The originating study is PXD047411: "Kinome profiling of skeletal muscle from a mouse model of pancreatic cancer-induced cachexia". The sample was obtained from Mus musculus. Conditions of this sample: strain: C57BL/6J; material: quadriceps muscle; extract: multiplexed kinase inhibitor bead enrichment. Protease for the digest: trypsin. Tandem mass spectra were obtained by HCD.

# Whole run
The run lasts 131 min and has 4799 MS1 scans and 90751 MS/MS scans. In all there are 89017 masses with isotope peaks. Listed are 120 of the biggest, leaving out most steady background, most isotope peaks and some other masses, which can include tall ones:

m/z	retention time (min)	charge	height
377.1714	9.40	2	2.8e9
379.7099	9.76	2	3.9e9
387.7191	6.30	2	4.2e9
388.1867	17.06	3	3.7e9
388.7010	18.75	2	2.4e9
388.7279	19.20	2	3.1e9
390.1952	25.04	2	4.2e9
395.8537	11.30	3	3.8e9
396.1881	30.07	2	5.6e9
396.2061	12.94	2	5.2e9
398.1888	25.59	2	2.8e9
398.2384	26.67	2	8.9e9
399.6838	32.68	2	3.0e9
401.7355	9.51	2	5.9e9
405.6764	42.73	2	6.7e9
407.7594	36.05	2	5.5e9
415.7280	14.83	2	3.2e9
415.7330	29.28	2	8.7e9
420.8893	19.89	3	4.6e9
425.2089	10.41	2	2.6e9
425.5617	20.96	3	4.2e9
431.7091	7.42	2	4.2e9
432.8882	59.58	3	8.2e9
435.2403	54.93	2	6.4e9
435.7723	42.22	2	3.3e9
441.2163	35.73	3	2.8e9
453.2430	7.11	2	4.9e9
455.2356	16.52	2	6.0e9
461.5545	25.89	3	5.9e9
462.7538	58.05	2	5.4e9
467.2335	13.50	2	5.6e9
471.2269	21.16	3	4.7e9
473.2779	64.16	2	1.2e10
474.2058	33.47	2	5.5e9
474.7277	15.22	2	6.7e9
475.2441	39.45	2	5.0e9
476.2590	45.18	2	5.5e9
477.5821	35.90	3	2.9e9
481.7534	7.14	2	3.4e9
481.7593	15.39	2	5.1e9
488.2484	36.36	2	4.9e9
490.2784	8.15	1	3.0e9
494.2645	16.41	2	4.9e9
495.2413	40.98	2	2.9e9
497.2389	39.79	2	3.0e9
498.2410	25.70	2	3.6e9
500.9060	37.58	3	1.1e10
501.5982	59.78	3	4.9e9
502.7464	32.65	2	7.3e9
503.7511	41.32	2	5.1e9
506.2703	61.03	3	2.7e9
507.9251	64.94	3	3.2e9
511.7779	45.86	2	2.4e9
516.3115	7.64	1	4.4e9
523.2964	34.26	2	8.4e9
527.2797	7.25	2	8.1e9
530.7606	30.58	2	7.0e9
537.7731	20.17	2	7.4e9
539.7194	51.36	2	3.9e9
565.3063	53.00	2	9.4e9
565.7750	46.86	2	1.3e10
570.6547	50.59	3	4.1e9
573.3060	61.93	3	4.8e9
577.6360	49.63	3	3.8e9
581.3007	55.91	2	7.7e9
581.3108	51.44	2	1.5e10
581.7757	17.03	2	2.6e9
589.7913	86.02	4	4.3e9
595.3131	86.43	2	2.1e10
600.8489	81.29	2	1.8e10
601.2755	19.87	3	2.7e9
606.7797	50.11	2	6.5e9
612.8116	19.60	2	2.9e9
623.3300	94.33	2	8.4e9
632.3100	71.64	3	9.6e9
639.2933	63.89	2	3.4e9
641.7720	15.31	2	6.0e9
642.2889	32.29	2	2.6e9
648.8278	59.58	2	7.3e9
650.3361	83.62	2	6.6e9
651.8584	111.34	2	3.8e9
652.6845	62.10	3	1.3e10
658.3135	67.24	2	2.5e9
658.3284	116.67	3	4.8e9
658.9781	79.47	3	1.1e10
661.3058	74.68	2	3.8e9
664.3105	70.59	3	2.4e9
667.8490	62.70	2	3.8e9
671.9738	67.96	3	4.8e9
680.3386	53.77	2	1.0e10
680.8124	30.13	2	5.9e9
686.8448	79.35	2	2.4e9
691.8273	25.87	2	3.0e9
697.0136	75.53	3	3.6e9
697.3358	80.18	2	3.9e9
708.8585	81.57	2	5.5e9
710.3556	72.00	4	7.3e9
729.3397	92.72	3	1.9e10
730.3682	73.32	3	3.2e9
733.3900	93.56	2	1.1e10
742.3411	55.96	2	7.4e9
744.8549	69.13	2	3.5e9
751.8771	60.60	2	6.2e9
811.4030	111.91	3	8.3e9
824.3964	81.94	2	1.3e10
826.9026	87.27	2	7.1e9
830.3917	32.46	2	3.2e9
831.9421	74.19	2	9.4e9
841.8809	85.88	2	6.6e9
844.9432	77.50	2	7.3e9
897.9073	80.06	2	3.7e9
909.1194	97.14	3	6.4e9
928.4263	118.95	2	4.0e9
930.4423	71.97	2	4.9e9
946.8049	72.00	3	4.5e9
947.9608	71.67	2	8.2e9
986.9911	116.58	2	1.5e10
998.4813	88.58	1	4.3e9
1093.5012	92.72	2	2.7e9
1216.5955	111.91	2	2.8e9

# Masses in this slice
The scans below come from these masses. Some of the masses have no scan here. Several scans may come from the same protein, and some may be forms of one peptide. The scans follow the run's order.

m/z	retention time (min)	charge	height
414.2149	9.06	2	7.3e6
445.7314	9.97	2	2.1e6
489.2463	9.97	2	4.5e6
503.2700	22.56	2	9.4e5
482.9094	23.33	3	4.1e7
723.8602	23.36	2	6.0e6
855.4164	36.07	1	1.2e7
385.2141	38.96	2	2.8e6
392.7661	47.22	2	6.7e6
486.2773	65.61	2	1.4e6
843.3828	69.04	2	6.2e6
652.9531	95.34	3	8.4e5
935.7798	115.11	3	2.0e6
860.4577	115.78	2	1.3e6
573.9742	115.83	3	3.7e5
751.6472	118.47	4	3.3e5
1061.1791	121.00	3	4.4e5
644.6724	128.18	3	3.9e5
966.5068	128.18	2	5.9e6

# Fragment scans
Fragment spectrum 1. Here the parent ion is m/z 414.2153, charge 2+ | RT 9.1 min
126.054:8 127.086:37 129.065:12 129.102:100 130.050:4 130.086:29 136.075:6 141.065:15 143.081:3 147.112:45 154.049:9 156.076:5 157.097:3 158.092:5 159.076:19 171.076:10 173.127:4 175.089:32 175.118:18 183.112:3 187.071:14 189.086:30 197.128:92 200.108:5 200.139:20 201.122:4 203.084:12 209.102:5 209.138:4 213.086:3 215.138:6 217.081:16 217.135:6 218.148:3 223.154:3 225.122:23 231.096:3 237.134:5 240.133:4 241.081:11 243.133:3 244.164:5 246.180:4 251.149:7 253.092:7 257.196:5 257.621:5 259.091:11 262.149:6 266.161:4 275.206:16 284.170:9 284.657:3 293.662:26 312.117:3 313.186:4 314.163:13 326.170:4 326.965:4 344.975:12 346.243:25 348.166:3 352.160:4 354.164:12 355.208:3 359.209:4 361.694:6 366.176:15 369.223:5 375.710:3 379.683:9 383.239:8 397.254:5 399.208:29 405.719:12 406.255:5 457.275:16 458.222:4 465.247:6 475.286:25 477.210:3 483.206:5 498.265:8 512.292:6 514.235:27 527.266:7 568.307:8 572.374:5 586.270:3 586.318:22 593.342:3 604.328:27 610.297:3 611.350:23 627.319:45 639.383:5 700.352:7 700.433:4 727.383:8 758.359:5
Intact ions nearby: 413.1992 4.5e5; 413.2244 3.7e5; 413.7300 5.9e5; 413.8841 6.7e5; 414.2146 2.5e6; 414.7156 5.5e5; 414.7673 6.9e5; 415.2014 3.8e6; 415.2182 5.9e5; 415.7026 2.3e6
Identified fragments:
- y1 +K, 147.112
- y2 +V, 246.180
- y3 +H, 383.239
- y4 +D, 498.265
- y5 +I, 611.350
- b2 +SE, 217.081
- y1-H2O, 129.102
- y1-NH3, 130.086
- y5-H2O, 593.342
- y6-H2O++, 361.694
- a2, 189.086
Possible sequences:
#1 SEIDHVK: good, 90%
From: Keratin, type II cytoskeletal 6A (KRT6A, P02538, Homo sapiens) (or a close relative), a common contaminant

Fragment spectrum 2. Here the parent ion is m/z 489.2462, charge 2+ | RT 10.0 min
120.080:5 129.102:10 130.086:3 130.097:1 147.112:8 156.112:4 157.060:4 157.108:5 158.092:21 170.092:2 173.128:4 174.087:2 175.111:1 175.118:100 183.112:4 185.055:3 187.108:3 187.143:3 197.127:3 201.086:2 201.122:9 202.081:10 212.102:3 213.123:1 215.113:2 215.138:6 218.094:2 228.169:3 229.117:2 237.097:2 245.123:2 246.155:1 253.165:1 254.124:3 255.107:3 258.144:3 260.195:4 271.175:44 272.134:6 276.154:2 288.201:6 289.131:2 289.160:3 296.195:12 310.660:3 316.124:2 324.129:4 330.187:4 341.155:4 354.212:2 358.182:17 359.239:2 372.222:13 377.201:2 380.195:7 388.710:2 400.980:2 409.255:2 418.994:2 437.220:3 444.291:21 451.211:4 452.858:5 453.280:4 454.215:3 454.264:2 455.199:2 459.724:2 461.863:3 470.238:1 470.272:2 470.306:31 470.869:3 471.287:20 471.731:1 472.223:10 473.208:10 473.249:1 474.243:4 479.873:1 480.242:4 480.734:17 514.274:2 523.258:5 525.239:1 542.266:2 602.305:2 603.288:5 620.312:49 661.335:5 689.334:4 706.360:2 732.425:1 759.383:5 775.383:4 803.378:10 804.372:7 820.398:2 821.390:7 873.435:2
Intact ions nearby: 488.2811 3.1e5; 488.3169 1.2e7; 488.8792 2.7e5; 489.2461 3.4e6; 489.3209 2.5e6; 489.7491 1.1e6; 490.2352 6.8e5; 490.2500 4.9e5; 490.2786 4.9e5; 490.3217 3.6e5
Identified fragments:
- y1 +R, 175.118
- y2 +N, 289.160
- y4 +SF, 523.258
- y5 +P, 620.312
- y5++, 310.660
- y6++ +R, 388.710
- b2 +SN, 202.081
- b3 +R, 358.182
- b5 +PS, 542.266
- b6 +F, 689.334
- b7 +N, 803.378
- y1-H2O, 157.108
- y1-NH3, 158.092
- y2-NH3, 272.134
- y5-H2O, 602.305
- y5-NH3, 603.288
- y6-NH3, 759.383
- y6-NH3++, 380.195
- y7-NH3, 873.435
- b2-NH3, 185.055
- b3-NH3, 341.155
- b4-H2O, 437.220
- b5-NH3, 525.239
- a2, 174.087
- a3, 330.187
- a5, 514.274
- a6, 661.335
- a7, 775.383
- precursor-H2O++, 480.242
- precursor-NH3++, 480.734
- imm(F), 120.080
Possible sequences:
#1 SNRPSFNR: firm, 99%
From: Myozenin-1 (Myoz1, Q9JK37)

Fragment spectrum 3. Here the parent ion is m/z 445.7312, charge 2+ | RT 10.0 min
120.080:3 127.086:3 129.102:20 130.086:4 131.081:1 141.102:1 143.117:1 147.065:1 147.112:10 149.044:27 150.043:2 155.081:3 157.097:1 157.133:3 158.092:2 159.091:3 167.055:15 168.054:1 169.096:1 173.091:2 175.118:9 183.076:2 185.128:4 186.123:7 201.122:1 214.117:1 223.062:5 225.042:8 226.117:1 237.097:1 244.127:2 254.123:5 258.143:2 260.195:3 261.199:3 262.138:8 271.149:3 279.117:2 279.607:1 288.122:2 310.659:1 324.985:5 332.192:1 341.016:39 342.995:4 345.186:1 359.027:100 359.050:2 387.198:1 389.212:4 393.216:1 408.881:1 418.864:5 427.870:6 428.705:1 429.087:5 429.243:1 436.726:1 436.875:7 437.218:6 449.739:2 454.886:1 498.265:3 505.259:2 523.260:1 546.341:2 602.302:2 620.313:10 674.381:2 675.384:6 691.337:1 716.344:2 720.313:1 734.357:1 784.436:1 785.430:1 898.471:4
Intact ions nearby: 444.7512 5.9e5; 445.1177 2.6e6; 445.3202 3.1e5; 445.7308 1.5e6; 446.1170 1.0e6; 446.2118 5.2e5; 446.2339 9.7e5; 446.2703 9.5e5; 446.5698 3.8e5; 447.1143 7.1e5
Identified fragments: no ion series assigned
Possible sequences: none found

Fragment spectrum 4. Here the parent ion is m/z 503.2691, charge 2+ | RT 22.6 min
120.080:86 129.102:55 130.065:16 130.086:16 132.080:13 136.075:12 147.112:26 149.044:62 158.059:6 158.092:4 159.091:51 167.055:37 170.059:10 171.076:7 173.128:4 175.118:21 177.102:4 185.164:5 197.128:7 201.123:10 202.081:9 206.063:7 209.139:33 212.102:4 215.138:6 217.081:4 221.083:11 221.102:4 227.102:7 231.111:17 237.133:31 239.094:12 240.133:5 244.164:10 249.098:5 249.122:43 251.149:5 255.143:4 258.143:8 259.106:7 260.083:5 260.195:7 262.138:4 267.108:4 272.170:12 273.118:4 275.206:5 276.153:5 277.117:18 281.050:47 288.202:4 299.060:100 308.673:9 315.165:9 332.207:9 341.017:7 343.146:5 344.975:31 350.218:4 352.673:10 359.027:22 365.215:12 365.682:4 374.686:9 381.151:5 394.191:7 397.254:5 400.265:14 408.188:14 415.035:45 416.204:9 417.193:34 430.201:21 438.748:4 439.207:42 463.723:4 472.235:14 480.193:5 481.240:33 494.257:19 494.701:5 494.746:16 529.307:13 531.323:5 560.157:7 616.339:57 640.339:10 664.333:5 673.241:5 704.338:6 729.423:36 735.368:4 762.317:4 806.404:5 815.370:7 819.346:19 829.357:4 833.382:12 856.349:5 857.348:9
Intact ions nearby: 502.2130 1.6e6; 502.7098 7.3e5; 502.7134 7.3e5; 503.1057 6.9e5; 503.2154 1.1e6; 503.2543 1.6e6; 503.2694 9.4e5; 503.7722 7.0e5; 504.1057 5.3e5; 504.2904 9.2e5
Identified fragments:
- y1 +R, 175.118
- y2 +P, 272.170
- y3 +K, 400.265
- y4 +E, 529.307
- y5 +S, 616.339
- y5++, 308.673
- y6 +L, 729.423
- y6++, 365.215
- y7++ +F, 438.748
- b2 +EF, 277.117
- y1-NH3, 158.092
- y2-NH3, 255.143
- b2-H2O, 259.106
- a2, 249.122
- imm(F), 120.080
Possible sequences:
#1 EFLSEKPR: firm, 99%
From: Protein kinase C theta type (Prkcq, Q02111)

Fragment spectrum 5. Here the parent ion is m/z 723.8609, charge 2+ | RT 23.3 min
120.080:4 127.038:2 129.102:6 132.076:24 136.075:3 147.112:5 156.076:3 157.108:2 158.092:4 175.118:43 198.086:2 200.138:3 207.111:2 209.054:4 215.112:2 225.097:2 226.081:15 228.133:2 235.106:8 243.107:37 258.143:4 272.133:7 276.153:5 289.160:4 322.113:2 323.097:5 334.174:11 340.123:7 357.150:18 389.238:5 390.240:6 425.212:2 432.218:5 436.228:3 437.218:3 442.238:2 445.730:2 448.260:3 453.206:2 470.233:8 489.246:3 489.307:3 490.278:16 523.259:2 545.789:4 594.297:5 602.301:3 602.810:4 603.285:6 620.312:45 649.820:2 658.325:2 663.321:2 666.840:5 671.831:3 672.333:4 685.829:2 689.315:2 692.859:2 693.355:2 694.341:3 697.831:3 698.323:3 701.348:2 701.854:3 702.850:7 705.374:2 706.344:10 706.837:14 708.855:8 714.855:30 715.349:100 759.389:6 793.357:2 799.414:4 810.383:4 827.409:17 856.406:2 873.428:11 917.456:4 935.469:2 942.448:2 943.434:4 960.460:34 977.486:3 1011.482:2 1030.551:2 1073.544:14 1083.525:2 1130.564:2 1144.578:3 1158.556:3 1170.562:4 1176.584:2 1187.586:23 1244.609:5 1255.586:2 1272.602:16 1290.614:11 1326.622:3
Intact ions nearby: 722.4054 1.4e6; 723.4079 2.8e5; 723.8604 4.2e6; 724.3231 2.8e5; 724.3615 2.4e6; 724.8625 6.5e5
Compared with scan 2, this peptide measures about 469.23 Da heavier. Recurring here: that scan's y1, y2, y4 and y5. Shifted by that mass: scan 2's b3 to 827.409 (b7 here), b5 to 1011.482 (b9 here), b6 to 1158.556 (b10 here), b7 to 1272.602 (b11 here).
Identified fragments:
- y1 +R, 175.118
- y2 +N, 289.160
- y3 +F, 436.228
- y4 +S, 523.259
- y5 +P, 620.312
- y7++ +NR, 445.730
- y8 +S, 977.486
- y8++, 489.246
- y9++ +L, 545.789
- y10++ +N, 602.810
- y11++ +Q, 666.840
- b2 +NQ, 243.107
- b3 +N, 357.150
- b4 +L, 470.233
- b7 +SNR, 827.409
- b9 +PS, 1011.482
- b10 +F, 1158.556
- b11 +N, 1272.602
- y1-H2O, 157.108
- y1-NH3, 158.092
- y2-NH3, 272.133
- y5-H2O, 602.301
- y5-NH3, 603.285
- y6-NH3, 759.389
- y7-NH3, 873.428
- y7-NH3++, 437.218
- y8-NH3, 960.460
- y9-NH3, 1073.544
- y10-NH3, 1187.586
- y10-NH3++, 594.297
- y11-NH3++, 658.325
- b2-H2O, 225.097
- b2-NH3, 226.081
- b3-NH3, 340.123
- b4-NH3, 453.206
- b7-NH3, 810.383
- b11-NH3, 1255.586
- a2, 215.112
- a4, 442.238
- a7, 799.414
- a10, 1130.564
- a11, 1244.609
- precursor-H2O++, 714.855
- precursor-NH3++, 715.349
- int. NL-CO, 200.138
- int. SF-CO, 207.111
- int. NL, 228.133
- int. SF, 235.106
- imm(F), 120.080
Possible sequences:
#1 NQNLSNRPSFNR: firm, 99%
From: Myozenin-1 (Myoz1, Q9JK37)

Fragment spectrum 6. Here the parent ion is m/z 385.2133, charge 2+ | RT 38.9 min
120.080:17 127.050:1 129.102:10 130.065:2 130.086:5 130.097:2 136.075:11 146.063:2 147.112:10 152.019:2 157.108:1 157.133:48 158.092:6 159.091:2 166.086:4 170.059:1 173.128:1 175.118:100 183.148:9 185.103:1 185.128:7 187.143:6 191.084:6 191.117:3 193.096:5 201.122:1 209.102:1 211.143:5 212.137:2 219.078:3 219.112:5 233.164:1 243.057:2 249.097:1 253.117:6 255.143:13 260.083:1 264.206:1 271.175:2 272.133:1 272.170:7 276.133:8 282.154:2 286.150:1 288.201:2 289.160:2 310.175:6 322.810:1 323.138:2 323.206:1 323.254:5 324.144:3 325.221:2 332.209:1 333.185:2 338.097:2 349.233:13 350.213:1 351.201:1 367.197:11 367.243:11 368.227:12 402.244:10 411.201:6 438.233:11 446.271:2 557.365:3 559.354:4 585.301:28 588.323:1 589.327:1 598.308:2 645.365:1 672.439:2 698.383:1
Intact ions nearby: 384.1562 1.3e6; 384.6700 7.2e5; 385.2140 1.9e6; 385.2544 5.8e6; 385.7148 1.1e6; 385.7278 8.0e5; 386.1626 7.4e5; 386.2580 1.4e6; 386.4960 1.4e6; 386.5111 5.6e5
Identified fragments:
- y1 +K, 147.112
- y2 +Y, 310.175
- y3 +G, 367.197
- y4 +A, 438.233
- y5 +F, 585.301
- y6 +I, 698.383
- b2 +AI, 185.128
- y1-H2O, 129.102
- y1-NH3, 130.086
- a2, 157.133
- int. FAG, 276.133
- imm(F), 120.080
- imm(Y), 136.075
Possible sequences:
#1 AIFAGYK: good, 95%
From: Large ribosomal subunit protein eL33 (Rpl35a, O55142)

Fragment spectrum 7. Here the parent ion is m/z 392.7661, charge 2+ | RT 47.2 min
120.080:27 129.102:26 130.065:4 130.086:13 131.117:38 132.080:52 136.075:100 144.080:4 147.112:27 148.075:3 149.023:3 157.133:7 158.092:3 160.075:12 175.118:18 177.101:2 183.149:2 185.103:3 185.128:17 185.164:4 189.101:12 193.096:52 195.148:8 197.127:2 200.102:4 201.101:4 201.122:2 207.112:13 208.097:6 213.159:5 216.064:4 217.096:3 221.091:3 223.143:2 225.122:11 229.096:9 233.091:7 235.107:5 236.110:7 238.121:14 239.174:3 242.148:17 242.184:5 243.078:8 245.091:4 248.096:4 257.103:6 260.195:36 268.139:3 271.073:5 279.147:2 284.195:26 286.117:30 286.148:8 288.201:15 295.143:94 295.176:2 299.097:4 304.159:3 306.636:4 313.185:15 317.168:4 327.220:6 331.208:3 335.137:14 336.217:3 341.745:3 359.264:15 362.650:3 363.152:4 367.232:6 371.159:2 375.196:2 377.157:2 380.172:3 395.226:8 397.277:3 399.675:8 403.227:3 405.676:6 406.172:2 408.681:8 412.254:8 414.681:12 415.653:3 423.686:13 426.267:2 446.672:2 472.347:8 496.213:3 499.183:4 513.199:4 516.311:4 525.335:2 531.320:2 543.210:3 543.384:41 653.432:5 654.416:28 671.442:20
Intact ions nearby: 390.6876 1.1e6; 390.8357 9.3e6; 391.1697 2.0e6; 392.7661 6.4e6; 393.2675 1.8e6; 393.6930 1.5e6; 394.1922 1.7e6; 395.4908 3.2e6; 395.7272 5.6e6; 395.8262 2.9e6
Identified fragments:
- y1 +K, 147.112
- y2 +L, 260.195
- y3 +V, 359.264
- y4 +L, 472.347
- y5 +A, 543.384
- y6 +Q, 671.442
- b2 +LQ, 242.148
- b3 +A, 313.185
- b4 +L, 426.267
- b5 +V, 525.335
- y1-H2O, 129.102
- y1-NH3, 130.086
- y2-H2O, 242.184
- y6-NH3, 654.416
- b2-NH3, 225.122
- b3-H2O, 295.176
- int. ALV, 284.195
- int. ALVL, 397.277
- int. QALV, 412.254
Possible sequences:
#1 LQALVLK: firm, 99%
From: Serine/threonine-protein kinase Nek9 (Nek9, Q8K1R7)

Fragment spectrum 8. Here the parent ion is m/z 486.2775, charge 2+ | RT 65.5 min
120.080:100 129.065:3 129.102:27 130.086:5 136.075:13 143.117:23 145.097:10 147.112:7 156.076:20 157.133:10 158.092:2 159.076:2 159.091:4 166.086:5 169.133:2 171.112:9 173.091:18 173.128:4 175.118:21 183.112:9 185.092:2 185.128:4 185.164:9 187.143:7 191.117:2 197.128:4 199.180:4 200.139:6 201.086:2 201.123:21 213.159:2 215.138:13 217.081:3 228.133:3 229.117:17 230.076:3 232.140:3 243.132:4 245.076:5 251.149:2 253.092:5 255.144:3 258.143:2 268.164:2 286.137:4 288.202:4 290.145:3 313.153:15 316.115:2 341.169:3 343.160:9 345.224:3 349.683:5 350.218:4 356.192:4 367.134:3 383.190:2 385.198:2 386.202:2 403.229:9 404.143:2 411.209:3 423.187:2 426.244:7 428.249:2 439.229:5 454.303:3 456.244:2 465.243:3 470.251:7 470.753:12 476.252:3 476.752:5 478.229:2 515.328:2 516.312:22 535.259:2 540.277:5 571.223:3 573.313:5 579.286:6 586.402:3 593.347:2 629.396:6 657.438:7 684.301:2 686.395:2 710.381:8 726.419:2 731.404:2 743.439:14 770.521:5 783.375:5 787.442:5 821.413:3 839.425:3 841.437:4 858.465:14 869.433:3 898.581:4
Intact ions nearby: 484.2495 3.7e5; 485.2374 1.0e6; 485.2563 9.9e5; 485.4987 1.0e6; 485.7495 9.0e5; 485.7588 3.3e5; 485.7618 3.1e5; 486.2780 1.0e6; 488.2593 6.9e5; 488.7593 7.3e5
Identified fragments:
- y1 +R, 175.118
- y2 +D, 290.145
- y3 +L, 403.229
- y4 +L, 516.312
- y5 +I, 629.396
- y6 +N, 743.439
- y7 +D, 858.465
- b2 +LD, 229.117
- b3 +N, 343.160
- b4 +I, 456.244
- y1-NH3, 158.092
- y3-NH3, 386.202
- y7-NH3, 841.437
- a2, 201.123
- a4, 428.249
- int. NILL, 454.303
Possible sequences:
#1 LDNILLDR: firm, 99%
From: Protein kinase C theta type (Prkcq, Q02111)

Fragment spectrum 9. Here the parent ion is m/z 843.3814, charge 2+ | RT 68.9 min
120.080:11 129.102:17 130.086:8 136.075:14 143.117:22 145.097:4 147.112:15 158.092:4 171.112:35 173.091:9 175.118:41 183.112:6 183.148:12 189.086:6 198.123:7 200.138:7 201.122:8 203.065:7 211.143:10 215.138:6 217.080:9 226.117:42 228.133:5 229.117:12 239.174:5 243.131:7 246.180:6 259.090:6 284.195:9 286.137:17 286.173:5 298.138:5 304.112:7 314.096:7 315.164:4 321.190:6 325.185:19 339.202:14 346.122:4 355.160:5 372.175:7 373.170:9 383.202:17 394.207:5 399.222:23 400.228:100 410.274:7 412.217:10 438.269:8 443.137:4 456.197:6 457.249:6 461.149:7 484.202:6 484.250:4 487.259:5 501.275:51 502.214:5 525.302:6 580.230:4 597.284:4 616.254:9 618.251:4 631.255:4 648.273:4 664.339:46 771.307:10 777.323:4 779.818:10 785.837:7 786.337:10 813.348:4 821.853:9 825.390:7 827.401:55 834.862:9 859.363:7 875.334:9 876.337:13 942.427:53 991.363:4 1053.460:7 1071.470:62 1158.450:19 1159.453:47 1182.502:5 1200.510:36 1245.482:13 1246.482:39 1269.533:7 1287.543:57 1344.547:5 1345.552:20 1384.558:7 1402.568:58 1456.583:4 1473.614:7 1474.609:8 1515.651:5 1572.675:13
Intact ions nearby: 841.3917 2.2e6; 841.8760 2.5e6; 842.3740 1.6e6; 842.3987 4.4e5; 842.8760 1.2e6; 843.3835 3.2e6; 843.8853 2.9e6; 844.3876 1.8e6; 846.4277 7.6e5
Identified fragments:
- y1 +R, 175.118
- y3 +PQ, 400.228
- y4 +T, 501.275
- y5 +Y, 664.339
- y6 +Y, 827.401
- y7 +D, 942.427
- y8 +E, 1071.470
- y9 +E, 1200.510
- y10 +S, 1287.543
- y11 +D, 1402.568
- y12 +L, 1515.651
- y13 +G, 1572.675
- b2 +LG, 171.112
- b3 +L, 284.195
- b4 +D, 399.222
- b8, 859.363
- y1-NH3, 158.092
- y3-NH3, 383.202
- y4-NH3, 484.250
- y8-H2O, 1053.460
- y9-H2O, 1182.502
- y10-H2O, 1269.533
- y11-H2O, 1384.558
- b6-H2O, 597.284
- a2, 143.117
- precursor-NH3++, 834.862
- int. SE-CO, 189.086
- int. PQ-CO, 198.123
- int. LD-CO, 201.122
- int. DS, 203.065
- int. SE, 217.080
- int. PQ, 226.117
- int. LD, 229.117
- int. EE, 259.090
- int. GLD, 286.137
- int. SEE, 346.122
- int. GLDS, 373.170
- int. DSEE, 461.149
- imm(Y), 136.075
Possible sequences:
#1 LGLDSEEDYYTPQR: firm, 99%
From: Serine/threonine-protein kinase Nek9 (Nek9, Q8K1R7)

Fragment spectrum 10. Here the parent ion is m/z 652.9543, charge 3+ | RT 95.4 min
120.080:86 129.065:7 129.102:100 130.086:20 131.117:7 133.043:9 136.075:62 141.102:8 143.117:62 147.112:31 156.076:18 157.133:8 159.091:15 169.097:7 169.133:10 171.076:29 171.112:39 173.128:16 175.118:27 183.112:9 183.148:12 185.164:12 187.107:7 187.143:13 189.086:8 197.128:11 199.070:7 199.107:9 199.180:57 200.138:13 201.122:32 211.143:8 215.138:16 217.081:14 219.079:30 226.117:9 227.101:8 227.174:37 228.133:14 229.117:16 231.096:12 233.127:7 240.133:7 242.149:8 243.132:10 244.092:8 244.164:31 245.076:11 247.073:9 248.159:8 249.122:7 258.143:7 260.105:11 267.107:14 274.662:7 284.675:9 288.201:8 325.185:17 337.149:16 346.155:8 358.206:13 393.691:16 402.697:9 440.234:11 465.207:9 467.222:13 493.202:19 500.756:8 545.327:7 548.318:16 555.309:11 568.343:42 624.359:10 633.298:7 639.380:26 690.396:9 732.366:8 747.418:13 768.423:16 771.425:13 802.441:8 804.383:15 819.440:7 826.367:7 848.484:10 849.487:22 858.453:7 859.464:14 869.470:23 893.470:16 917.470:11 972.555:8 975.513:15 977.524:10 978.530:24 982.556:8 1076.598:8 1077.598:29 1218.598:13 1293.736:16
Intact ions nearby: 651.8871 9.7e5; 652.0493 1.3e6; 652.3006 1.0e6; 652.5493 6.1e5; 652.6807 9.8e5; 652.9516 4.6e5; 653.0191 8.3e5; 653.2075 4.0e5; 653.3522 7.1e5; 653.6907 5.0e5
Identified fragments:
- y1 +R, 175.118
- y3 +HQ, 440.234
- y5 +AL, 624.359
- y6 +F, 771.425
- y8 +GF, 975.513
- y10 +NE, 1218.598
- b2 +DM, 247.073
- a2, 219.079
- imm(F), 120.080
Possible sequences:
#1 DMSEFENEGFFALHQR: good, 90%
From: Protein kinase C theta type (Prkcq, Q02111)
Looks chimeric with: VAPEEHPTLLTEAPLNPK (3+), giving y1 147.112, b2 171.112, y2 244.164, y3 358.206, y5 568.343, y6 639.380, y7 768.423, y8 869.470, y9 982.556, y12 1293.736

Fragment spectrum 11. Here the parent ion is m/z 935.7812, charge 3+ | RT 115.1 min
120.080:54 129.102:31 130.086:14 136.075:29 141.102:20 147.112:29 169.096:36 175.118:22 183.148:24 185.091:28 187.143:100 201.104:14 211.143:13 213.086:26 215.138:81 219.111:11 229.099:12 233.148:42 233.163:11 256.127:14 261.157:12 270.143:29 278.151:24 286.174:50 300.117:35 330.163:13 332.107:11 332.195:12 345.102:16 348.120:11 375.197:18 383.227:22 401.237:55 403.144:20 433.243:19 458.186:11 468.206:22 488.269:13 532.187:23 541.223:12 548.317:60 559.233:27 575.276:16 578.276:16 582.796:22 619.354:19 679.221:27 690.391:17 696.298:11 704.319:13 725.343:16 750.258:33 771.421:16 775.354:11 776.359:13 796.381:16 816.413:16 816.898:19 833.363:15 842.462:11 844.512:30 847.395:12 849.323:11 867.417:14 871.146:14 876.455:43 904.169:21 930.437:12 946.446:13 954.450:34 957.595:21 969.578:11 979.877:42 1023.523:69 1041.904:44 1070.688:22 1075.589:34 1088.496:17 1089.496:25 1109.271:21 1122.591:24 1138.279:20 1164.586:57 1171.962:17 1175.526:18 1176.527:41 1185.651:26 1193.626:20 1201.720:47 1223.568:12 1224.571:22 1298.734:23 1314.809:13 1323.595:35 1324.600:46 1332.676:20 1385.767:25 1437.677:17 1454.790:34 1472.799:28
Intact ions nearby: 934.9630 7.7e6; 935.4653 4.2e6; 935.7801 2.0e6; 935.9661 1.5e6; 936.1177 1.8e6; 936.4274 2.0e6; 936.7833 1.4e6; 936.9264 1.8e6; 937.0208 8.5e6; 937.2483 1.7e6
Identified fragments:
- y1 +K, 147.112
- y5, 578.276
- y6 +F, 725.343
- y7 +A, 796.381
- y8 +A, 867.417
- y9 +S, 954.450
- y11 +PL, 1164.586
- y11++, 582.796
- y13 +PA, 1332.676
- y18++, 930.437
- b7, 833.363
- b8 +I, 946.446
- y1-H2O, 129.102
- y1-NH3, 130.086
- b4-H2O, 468.206
- a2, 215.138
- imm(F), 120.080
Possible sequences:
#1 ELENAEFIPMPDSPAPLSAAFSQSEK: good, 90%
From: Serine/threonine-protein kinase Nek9 (Nek9, Q8K1R7)

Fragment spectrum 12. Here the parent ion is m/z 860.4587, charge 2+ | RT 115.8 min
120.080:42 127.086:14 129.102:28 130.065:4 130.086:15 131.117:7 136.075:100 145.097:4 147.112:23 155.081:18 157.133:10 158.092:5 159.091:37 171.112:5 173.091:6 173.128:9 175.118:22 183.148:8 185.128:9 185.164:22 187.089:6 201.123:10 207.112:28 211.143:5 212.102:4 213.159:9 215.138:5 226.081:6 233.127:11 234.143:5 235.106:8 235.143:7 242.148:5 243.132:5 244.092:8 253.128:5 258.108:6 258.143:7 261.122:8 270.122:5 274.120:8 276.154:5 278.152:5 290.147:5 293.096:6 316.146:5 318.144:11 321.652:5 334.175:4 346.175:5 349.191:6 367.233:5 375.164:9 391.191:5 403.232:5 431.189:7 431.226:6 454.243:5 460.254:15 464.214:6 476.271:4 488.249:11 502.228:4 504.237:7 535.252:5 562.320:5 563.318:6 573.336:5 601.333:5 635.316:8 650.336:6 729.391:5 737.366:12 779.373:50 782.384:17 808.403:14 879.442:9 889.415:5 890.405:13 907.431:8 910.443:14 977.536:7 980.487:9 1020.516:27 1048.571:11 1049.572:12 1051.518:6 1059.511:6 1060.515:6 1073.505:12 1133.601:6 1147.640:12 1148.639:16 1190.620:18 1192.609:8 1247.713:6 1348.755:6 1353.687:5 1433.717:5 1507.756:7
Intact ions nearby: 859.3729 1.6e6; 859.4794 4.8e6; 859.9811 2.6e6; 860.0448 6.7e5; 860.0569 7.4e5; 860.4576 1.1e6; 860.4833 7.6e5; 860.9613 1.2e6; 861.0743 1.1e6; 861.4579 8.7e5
Identified fragments:
- y1 +K, 147.112
- y2 +M, 278.152
- y3 +A, 349.191
- y4 +D, 464.214
- y5 +A, 535.252
- y7 +PF, 779.373
- y8 +Q, 907.431
- y9 +L, 1020.516
- y10 +I, 1133.601
- y11 +G, 1190.620
- y12 +Y, 1353.687
- y14 +GP, 1507.756
- b2 +IV, 213.159
- b4 +GP, 367.233
- y1-H2O, 129.102
- y1-NH3, 130.086
- y8-H2O, 889.415
- y8-NH3, 890.405
- y13-NH3, 1433.717
- a2, 185.164
- int. ADA, 258.108
- int. GPY, 318.144
- int. YGI, 334.175
- int. GPYG, 375.164
- int. PFAD, 431.189
- int. PYGI, 431.226
- int. PFADA, 502.228
- imm(F), 120.080
- imm(Y), 136.075
Possible sequences:
#1 IVGPYGILQPFADAMK: firm, 99%
From: NADH-ubiquinone oxidoreductase chain 1 (Mtnd1, P03888)

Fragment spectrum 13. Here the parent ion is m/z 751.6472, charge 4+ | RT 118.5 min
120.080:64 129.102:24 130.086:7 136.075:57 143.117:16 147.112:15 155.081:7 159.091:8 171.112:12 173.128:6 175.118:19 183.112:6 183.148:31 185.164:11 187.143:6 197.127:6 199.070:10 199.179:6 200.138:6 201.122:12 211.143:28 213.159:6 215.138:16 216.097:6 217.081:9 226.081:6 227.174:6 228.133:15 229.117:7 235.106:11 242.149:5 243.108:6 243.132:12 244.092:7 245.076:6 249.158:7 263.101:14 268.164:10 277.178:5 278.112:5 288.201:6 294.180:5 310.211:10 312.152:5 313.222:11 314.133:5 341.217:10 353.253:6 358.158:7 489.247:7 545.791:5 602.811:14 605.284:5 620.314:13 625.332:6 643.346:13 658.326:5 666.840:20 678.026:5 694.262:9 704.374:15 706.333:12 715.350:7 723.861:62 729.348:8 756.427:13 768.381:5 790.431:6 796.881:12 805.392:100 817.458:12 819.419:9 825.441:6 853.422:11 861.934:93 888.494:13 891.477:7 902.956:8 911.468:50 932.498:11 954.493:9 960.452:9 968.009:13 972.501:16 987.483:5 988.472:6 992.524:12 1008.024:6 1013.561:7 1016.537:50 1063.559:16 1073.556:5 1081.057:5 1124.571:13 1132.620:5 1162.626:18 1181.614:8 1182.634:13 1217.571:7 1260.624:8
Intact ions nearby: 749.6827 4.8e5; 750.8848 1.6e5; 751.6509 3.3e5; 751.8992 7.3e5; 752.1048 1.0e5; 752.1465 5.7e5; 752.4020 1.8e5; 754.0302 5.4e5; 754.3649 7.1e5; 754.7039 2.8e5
Relative to scan 5, the neutral mass is about 1556.85 Da heavier. Shared peaks include that scan's y1, y5, y8++, y9++, y10++ and y11++.
Identified fragments:
- y1 +R, 175.118
- y5, 620.314
- y8++ +SNR, 489.247
- y9++ +L, 545.791
- y10++ +N, 602.811
- y11++ +Q, 666.840
- y12++ +N, 723.861
- y13++ +Y, 805.392
- y14++ +L, 861.934
- y15++ +V, 911.468
- y16++ +L, 968.009
- y17++ +P, 1016.537
- y17+++, 678.026
- y18++ +E, 1081.057
- y19++ +S, 1124.571
- y21+++ +LL, 825.441
- b2 +FD, 263.101
- b6, 643.346
- b7 +L, 756.427
- b9 +SE, 972.501
- b11 +PL, 1182.634
- y11-NH3++, 658.326
- y12-NH3++, 715.350
- y13-NH3++, 796.881
- y14-NH3++, 853.422
- y15-NH3++, 902.956
- y17-NH3++, 1008.024
- b6-H2O, 625.332
- b9-H2O, 954.493
- a2, 235.106
- int. LG-CO, 143.117
- int. GP, 155.081
- int. LG, 171.112
- int. LS-CO, 173.128
- int. LS-H2O, 183.112
- int. PL-CO, 183.148
- int. LV-CO, 185.164
- int. SE-H2O, 199.070
- int. LL-CO, 199.179
- int. NL-CO, 200.138
- int. LS, 201.122
- int. PL, 211.143
- int. LV, 213.159
- int. SE, 217.081
- int. LL, 227.174
- int. NL, 228.133
- int. DL, 229.117
- int. NQ, 243.108
- int. LGP, 268.164
- int. YN, 278.112
- int. PLV, 310.211
- int. SEP, 314.133
- imm(F), 120.080
- imm(Y), 136.075
Possible sequences:
#1 FDLGPLLSEPLVLYNQNLSNRPSFNR: firm, 99%
From: Myozenin-1 (Myoz1, Q9JK37)

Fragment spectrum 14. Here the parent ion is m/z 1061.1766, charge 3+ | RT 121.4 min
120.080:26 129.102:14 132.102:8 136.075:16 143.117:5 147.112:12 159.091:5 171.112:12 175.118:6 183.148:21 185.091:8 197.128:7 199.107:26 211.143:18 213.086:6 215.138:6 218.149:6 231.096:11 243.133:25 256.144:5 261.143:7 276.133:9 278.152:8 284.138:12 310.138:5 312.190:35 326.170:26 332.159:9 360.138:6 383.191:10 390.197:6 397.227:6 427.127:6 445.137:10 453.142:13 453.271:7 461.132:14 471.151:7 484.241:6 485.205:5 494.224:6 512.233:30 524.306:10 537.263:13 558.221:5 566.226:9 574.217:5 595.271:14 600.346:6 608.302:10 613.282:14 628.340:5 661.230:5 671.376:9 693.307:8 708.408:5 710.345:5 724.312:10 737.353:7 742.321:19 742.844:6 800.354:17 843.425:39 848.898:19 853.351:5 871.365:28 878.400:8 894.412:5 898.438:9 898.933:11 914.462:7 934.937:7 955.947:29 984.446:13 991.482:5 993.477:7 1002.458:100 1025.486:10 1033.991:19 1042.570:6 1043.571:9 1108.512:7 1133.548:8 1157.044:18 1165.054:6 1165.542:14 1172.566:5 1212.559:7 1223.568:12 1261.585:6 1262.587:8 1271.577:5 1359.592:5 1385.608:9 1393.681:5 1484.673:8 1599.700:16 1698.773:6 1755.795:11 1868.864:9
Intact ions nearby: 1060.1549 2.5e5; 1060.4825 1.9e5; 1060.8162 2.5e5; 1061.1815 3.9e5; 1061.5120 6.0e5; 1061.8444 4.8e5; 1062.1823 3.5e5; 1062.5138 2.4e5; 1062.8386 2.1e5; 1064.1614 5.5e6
Identified fragments:
- y1 +L, 132.102
- y2 +E, 261.143
- y9, 1002.458
- y11 +GI, 1172.566
- b2 +TP, 199.107
- b3 +I, 312.190
- b6 +PWL, 708.408
- b13++, 710.345
- b15++ +YN, 848.898
- b16++ +V, 898.438
- b17++ +D, 955.947
- b19++ +VG, 1033.991
- y2-H2O, 243.133
- y9-H2O, 984.446
- b19-NH3++, 1025.486
- a2, 171.112
- int. PLD, 326.170
- int. ETE, 360.138
- int. PLDG, 383.191
- int. PLDGE, 512.233
- int. PLDGET, 613.282
- imm(Y), 136.075
- imm(W), 159.091
- b16++ M+1, 898.933
Possible sequences:
#1 TPIPWLSSGEHVDYNVDVGIPLDGETEEL: good, 90%
From: Myozenin-1 (Myoz1, Q9JK37)

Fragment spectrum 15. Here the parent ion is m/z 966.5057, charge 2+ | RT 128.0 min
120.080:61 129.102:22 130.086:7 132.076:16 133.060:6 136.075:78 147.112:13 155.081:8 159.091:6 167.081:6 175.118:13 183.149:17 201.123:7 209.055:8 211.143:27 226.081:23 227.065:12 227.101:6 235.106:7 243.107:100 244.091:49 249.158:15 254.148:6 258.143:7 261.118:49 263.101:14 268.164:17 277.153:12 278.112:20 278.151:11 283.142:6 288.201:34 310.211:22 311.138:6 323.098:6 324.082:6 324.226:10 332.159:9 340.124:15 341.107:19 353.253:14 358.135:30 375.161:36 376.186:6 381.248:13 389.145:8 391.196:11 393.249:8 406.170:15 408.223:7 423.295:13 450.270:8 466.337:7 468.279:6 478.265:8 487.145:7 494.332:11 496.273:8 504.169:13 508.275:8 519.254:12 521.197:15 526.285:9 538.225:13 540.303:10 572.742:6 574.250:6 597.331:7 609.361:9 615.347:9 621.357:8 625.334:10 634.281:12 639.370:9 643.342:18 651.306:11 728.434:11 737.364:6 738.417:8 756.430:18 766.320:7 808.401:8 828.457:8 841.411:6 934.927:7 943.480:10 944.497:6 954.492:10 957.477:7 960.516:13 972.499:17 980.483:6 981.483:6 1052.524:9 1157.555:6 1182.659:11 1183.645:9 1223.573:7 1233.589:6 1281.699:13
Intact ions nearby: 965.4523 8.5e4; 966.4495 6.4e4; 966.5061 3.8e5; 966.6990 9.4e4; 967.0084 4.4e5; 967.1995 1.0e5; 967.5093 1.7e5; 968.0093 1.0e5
Compared with scan 13, this peptide measures about 1071.56 Da lighter. The peaks in common include scan 13's b2, b6, b7 and b9.
Identified fragments:
- y1 +N, 133.060
- y2 +Q, 261.118
- y3 +N, 375.161
- y4 +Y, 538.225
- y5 +L, 651.306
- y8 +PLV, 960.516
- b2 +FD, 263.101
- b3 +L, 376.186
- b6 +GPL, 643.342
- b7 +L, 756.430
- b9 +SE, 972.499
- b12 +PLV, 1281.699
- y2-H2O, 243.107
- y2-NH3, 244.091
- y3-NH3, 358.135
- y4-NH3, 521.197
- y5-NH3, 634.281
- y8-NH3, 943.480
- b6-H2O, 625.334
- b7-H2O, 738.417
- b9-H2O, 954.492
- a2, 235.106
- a6, 615.347
- a7, 728.434
- int. LGP, 268.164
- int. PLV, 310.211
- int. PLL, 324.226
- int. LGPL, 381.248
- int. LYN, 391.196
- int. YNQ, 406.170
- int. PLVL, 423.295
- int. LYNQ, 519.254
- int. PLLSE, 540.303
- imm(F), 120.080
- imm(Y), 136.075
Possible sequences:
#1 FDLGPLLSEPLVLYNQN: firm, 99%
From: Myozenin-1 (Myoz1, Q9JK37)

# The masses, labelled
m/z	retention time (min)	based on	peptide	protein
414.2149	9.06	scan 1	SEIDHVK	KRT6A of Homo sapiens (or a close relative), a contaminant
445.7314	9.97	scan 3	unknown	-
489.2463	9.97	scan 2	SNRPSFNR	Myoz1
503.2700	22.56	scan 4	EFLSEKPR	Prkcq
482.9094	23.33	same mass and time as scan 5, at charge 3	NQNLSNRPSFNR	Myoz1
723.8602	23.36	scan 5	NQNLSNRPSFNR	Myoz1
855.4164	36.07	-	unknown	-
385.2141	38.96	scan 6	AIFAGYK	Rpl35a
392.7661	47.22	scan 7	LQALVLK	Nek9
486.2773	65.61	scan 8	LDNILLDR	Prkcq
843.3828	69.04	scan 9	LGLDSEEDYYTPQR	Nek9
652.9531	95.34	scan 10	DMSEFENEGFFALHQR	Prkcq
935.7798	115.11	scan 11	ELENAEFIPMPDSPAPLSAAFSQSEK	Nek9
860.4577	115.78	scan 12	IVGPYGILQPFADAMK	Mtnd1
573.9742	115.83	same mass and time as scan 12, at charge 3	IVGPYGILQPFADAMK	Mtnd1
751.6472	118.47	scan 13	FDLGPLLSEPLVLYNQNLSNRPSFNR	Myoz1
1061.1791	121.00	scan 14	TPIPWLSSGEHVDYNVDVGIPLDGETEEL	Myoz1
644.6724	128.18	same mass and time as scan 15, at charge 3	FDLGPLLSEPLVLYNQN	Myoz1
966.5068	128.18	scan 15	FDLGPLLSEPLVLYNQN	Myoz1

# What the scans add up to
- Scans 2, 5, 13, 14 and 15: 5 peptides of Myozenin-1 (Myoz1, Q9JK37). These scans cover residues 242-296 of its 296 residues.
- Scans 4, 8 and 10: 3 peptides of Protein kinase C theta type (Prkcq, Q02111). These scans cover residues 130-145, 507-514 and 667-674 of its 707 residues.
- Scans 7, 9 and 11: 3 peptides of Serine/threonine-protein kinase Nek9 (Nek9, Q8K1R7). These scans cover residues 512-525, 822-847 and 907-913 of its 984 residues.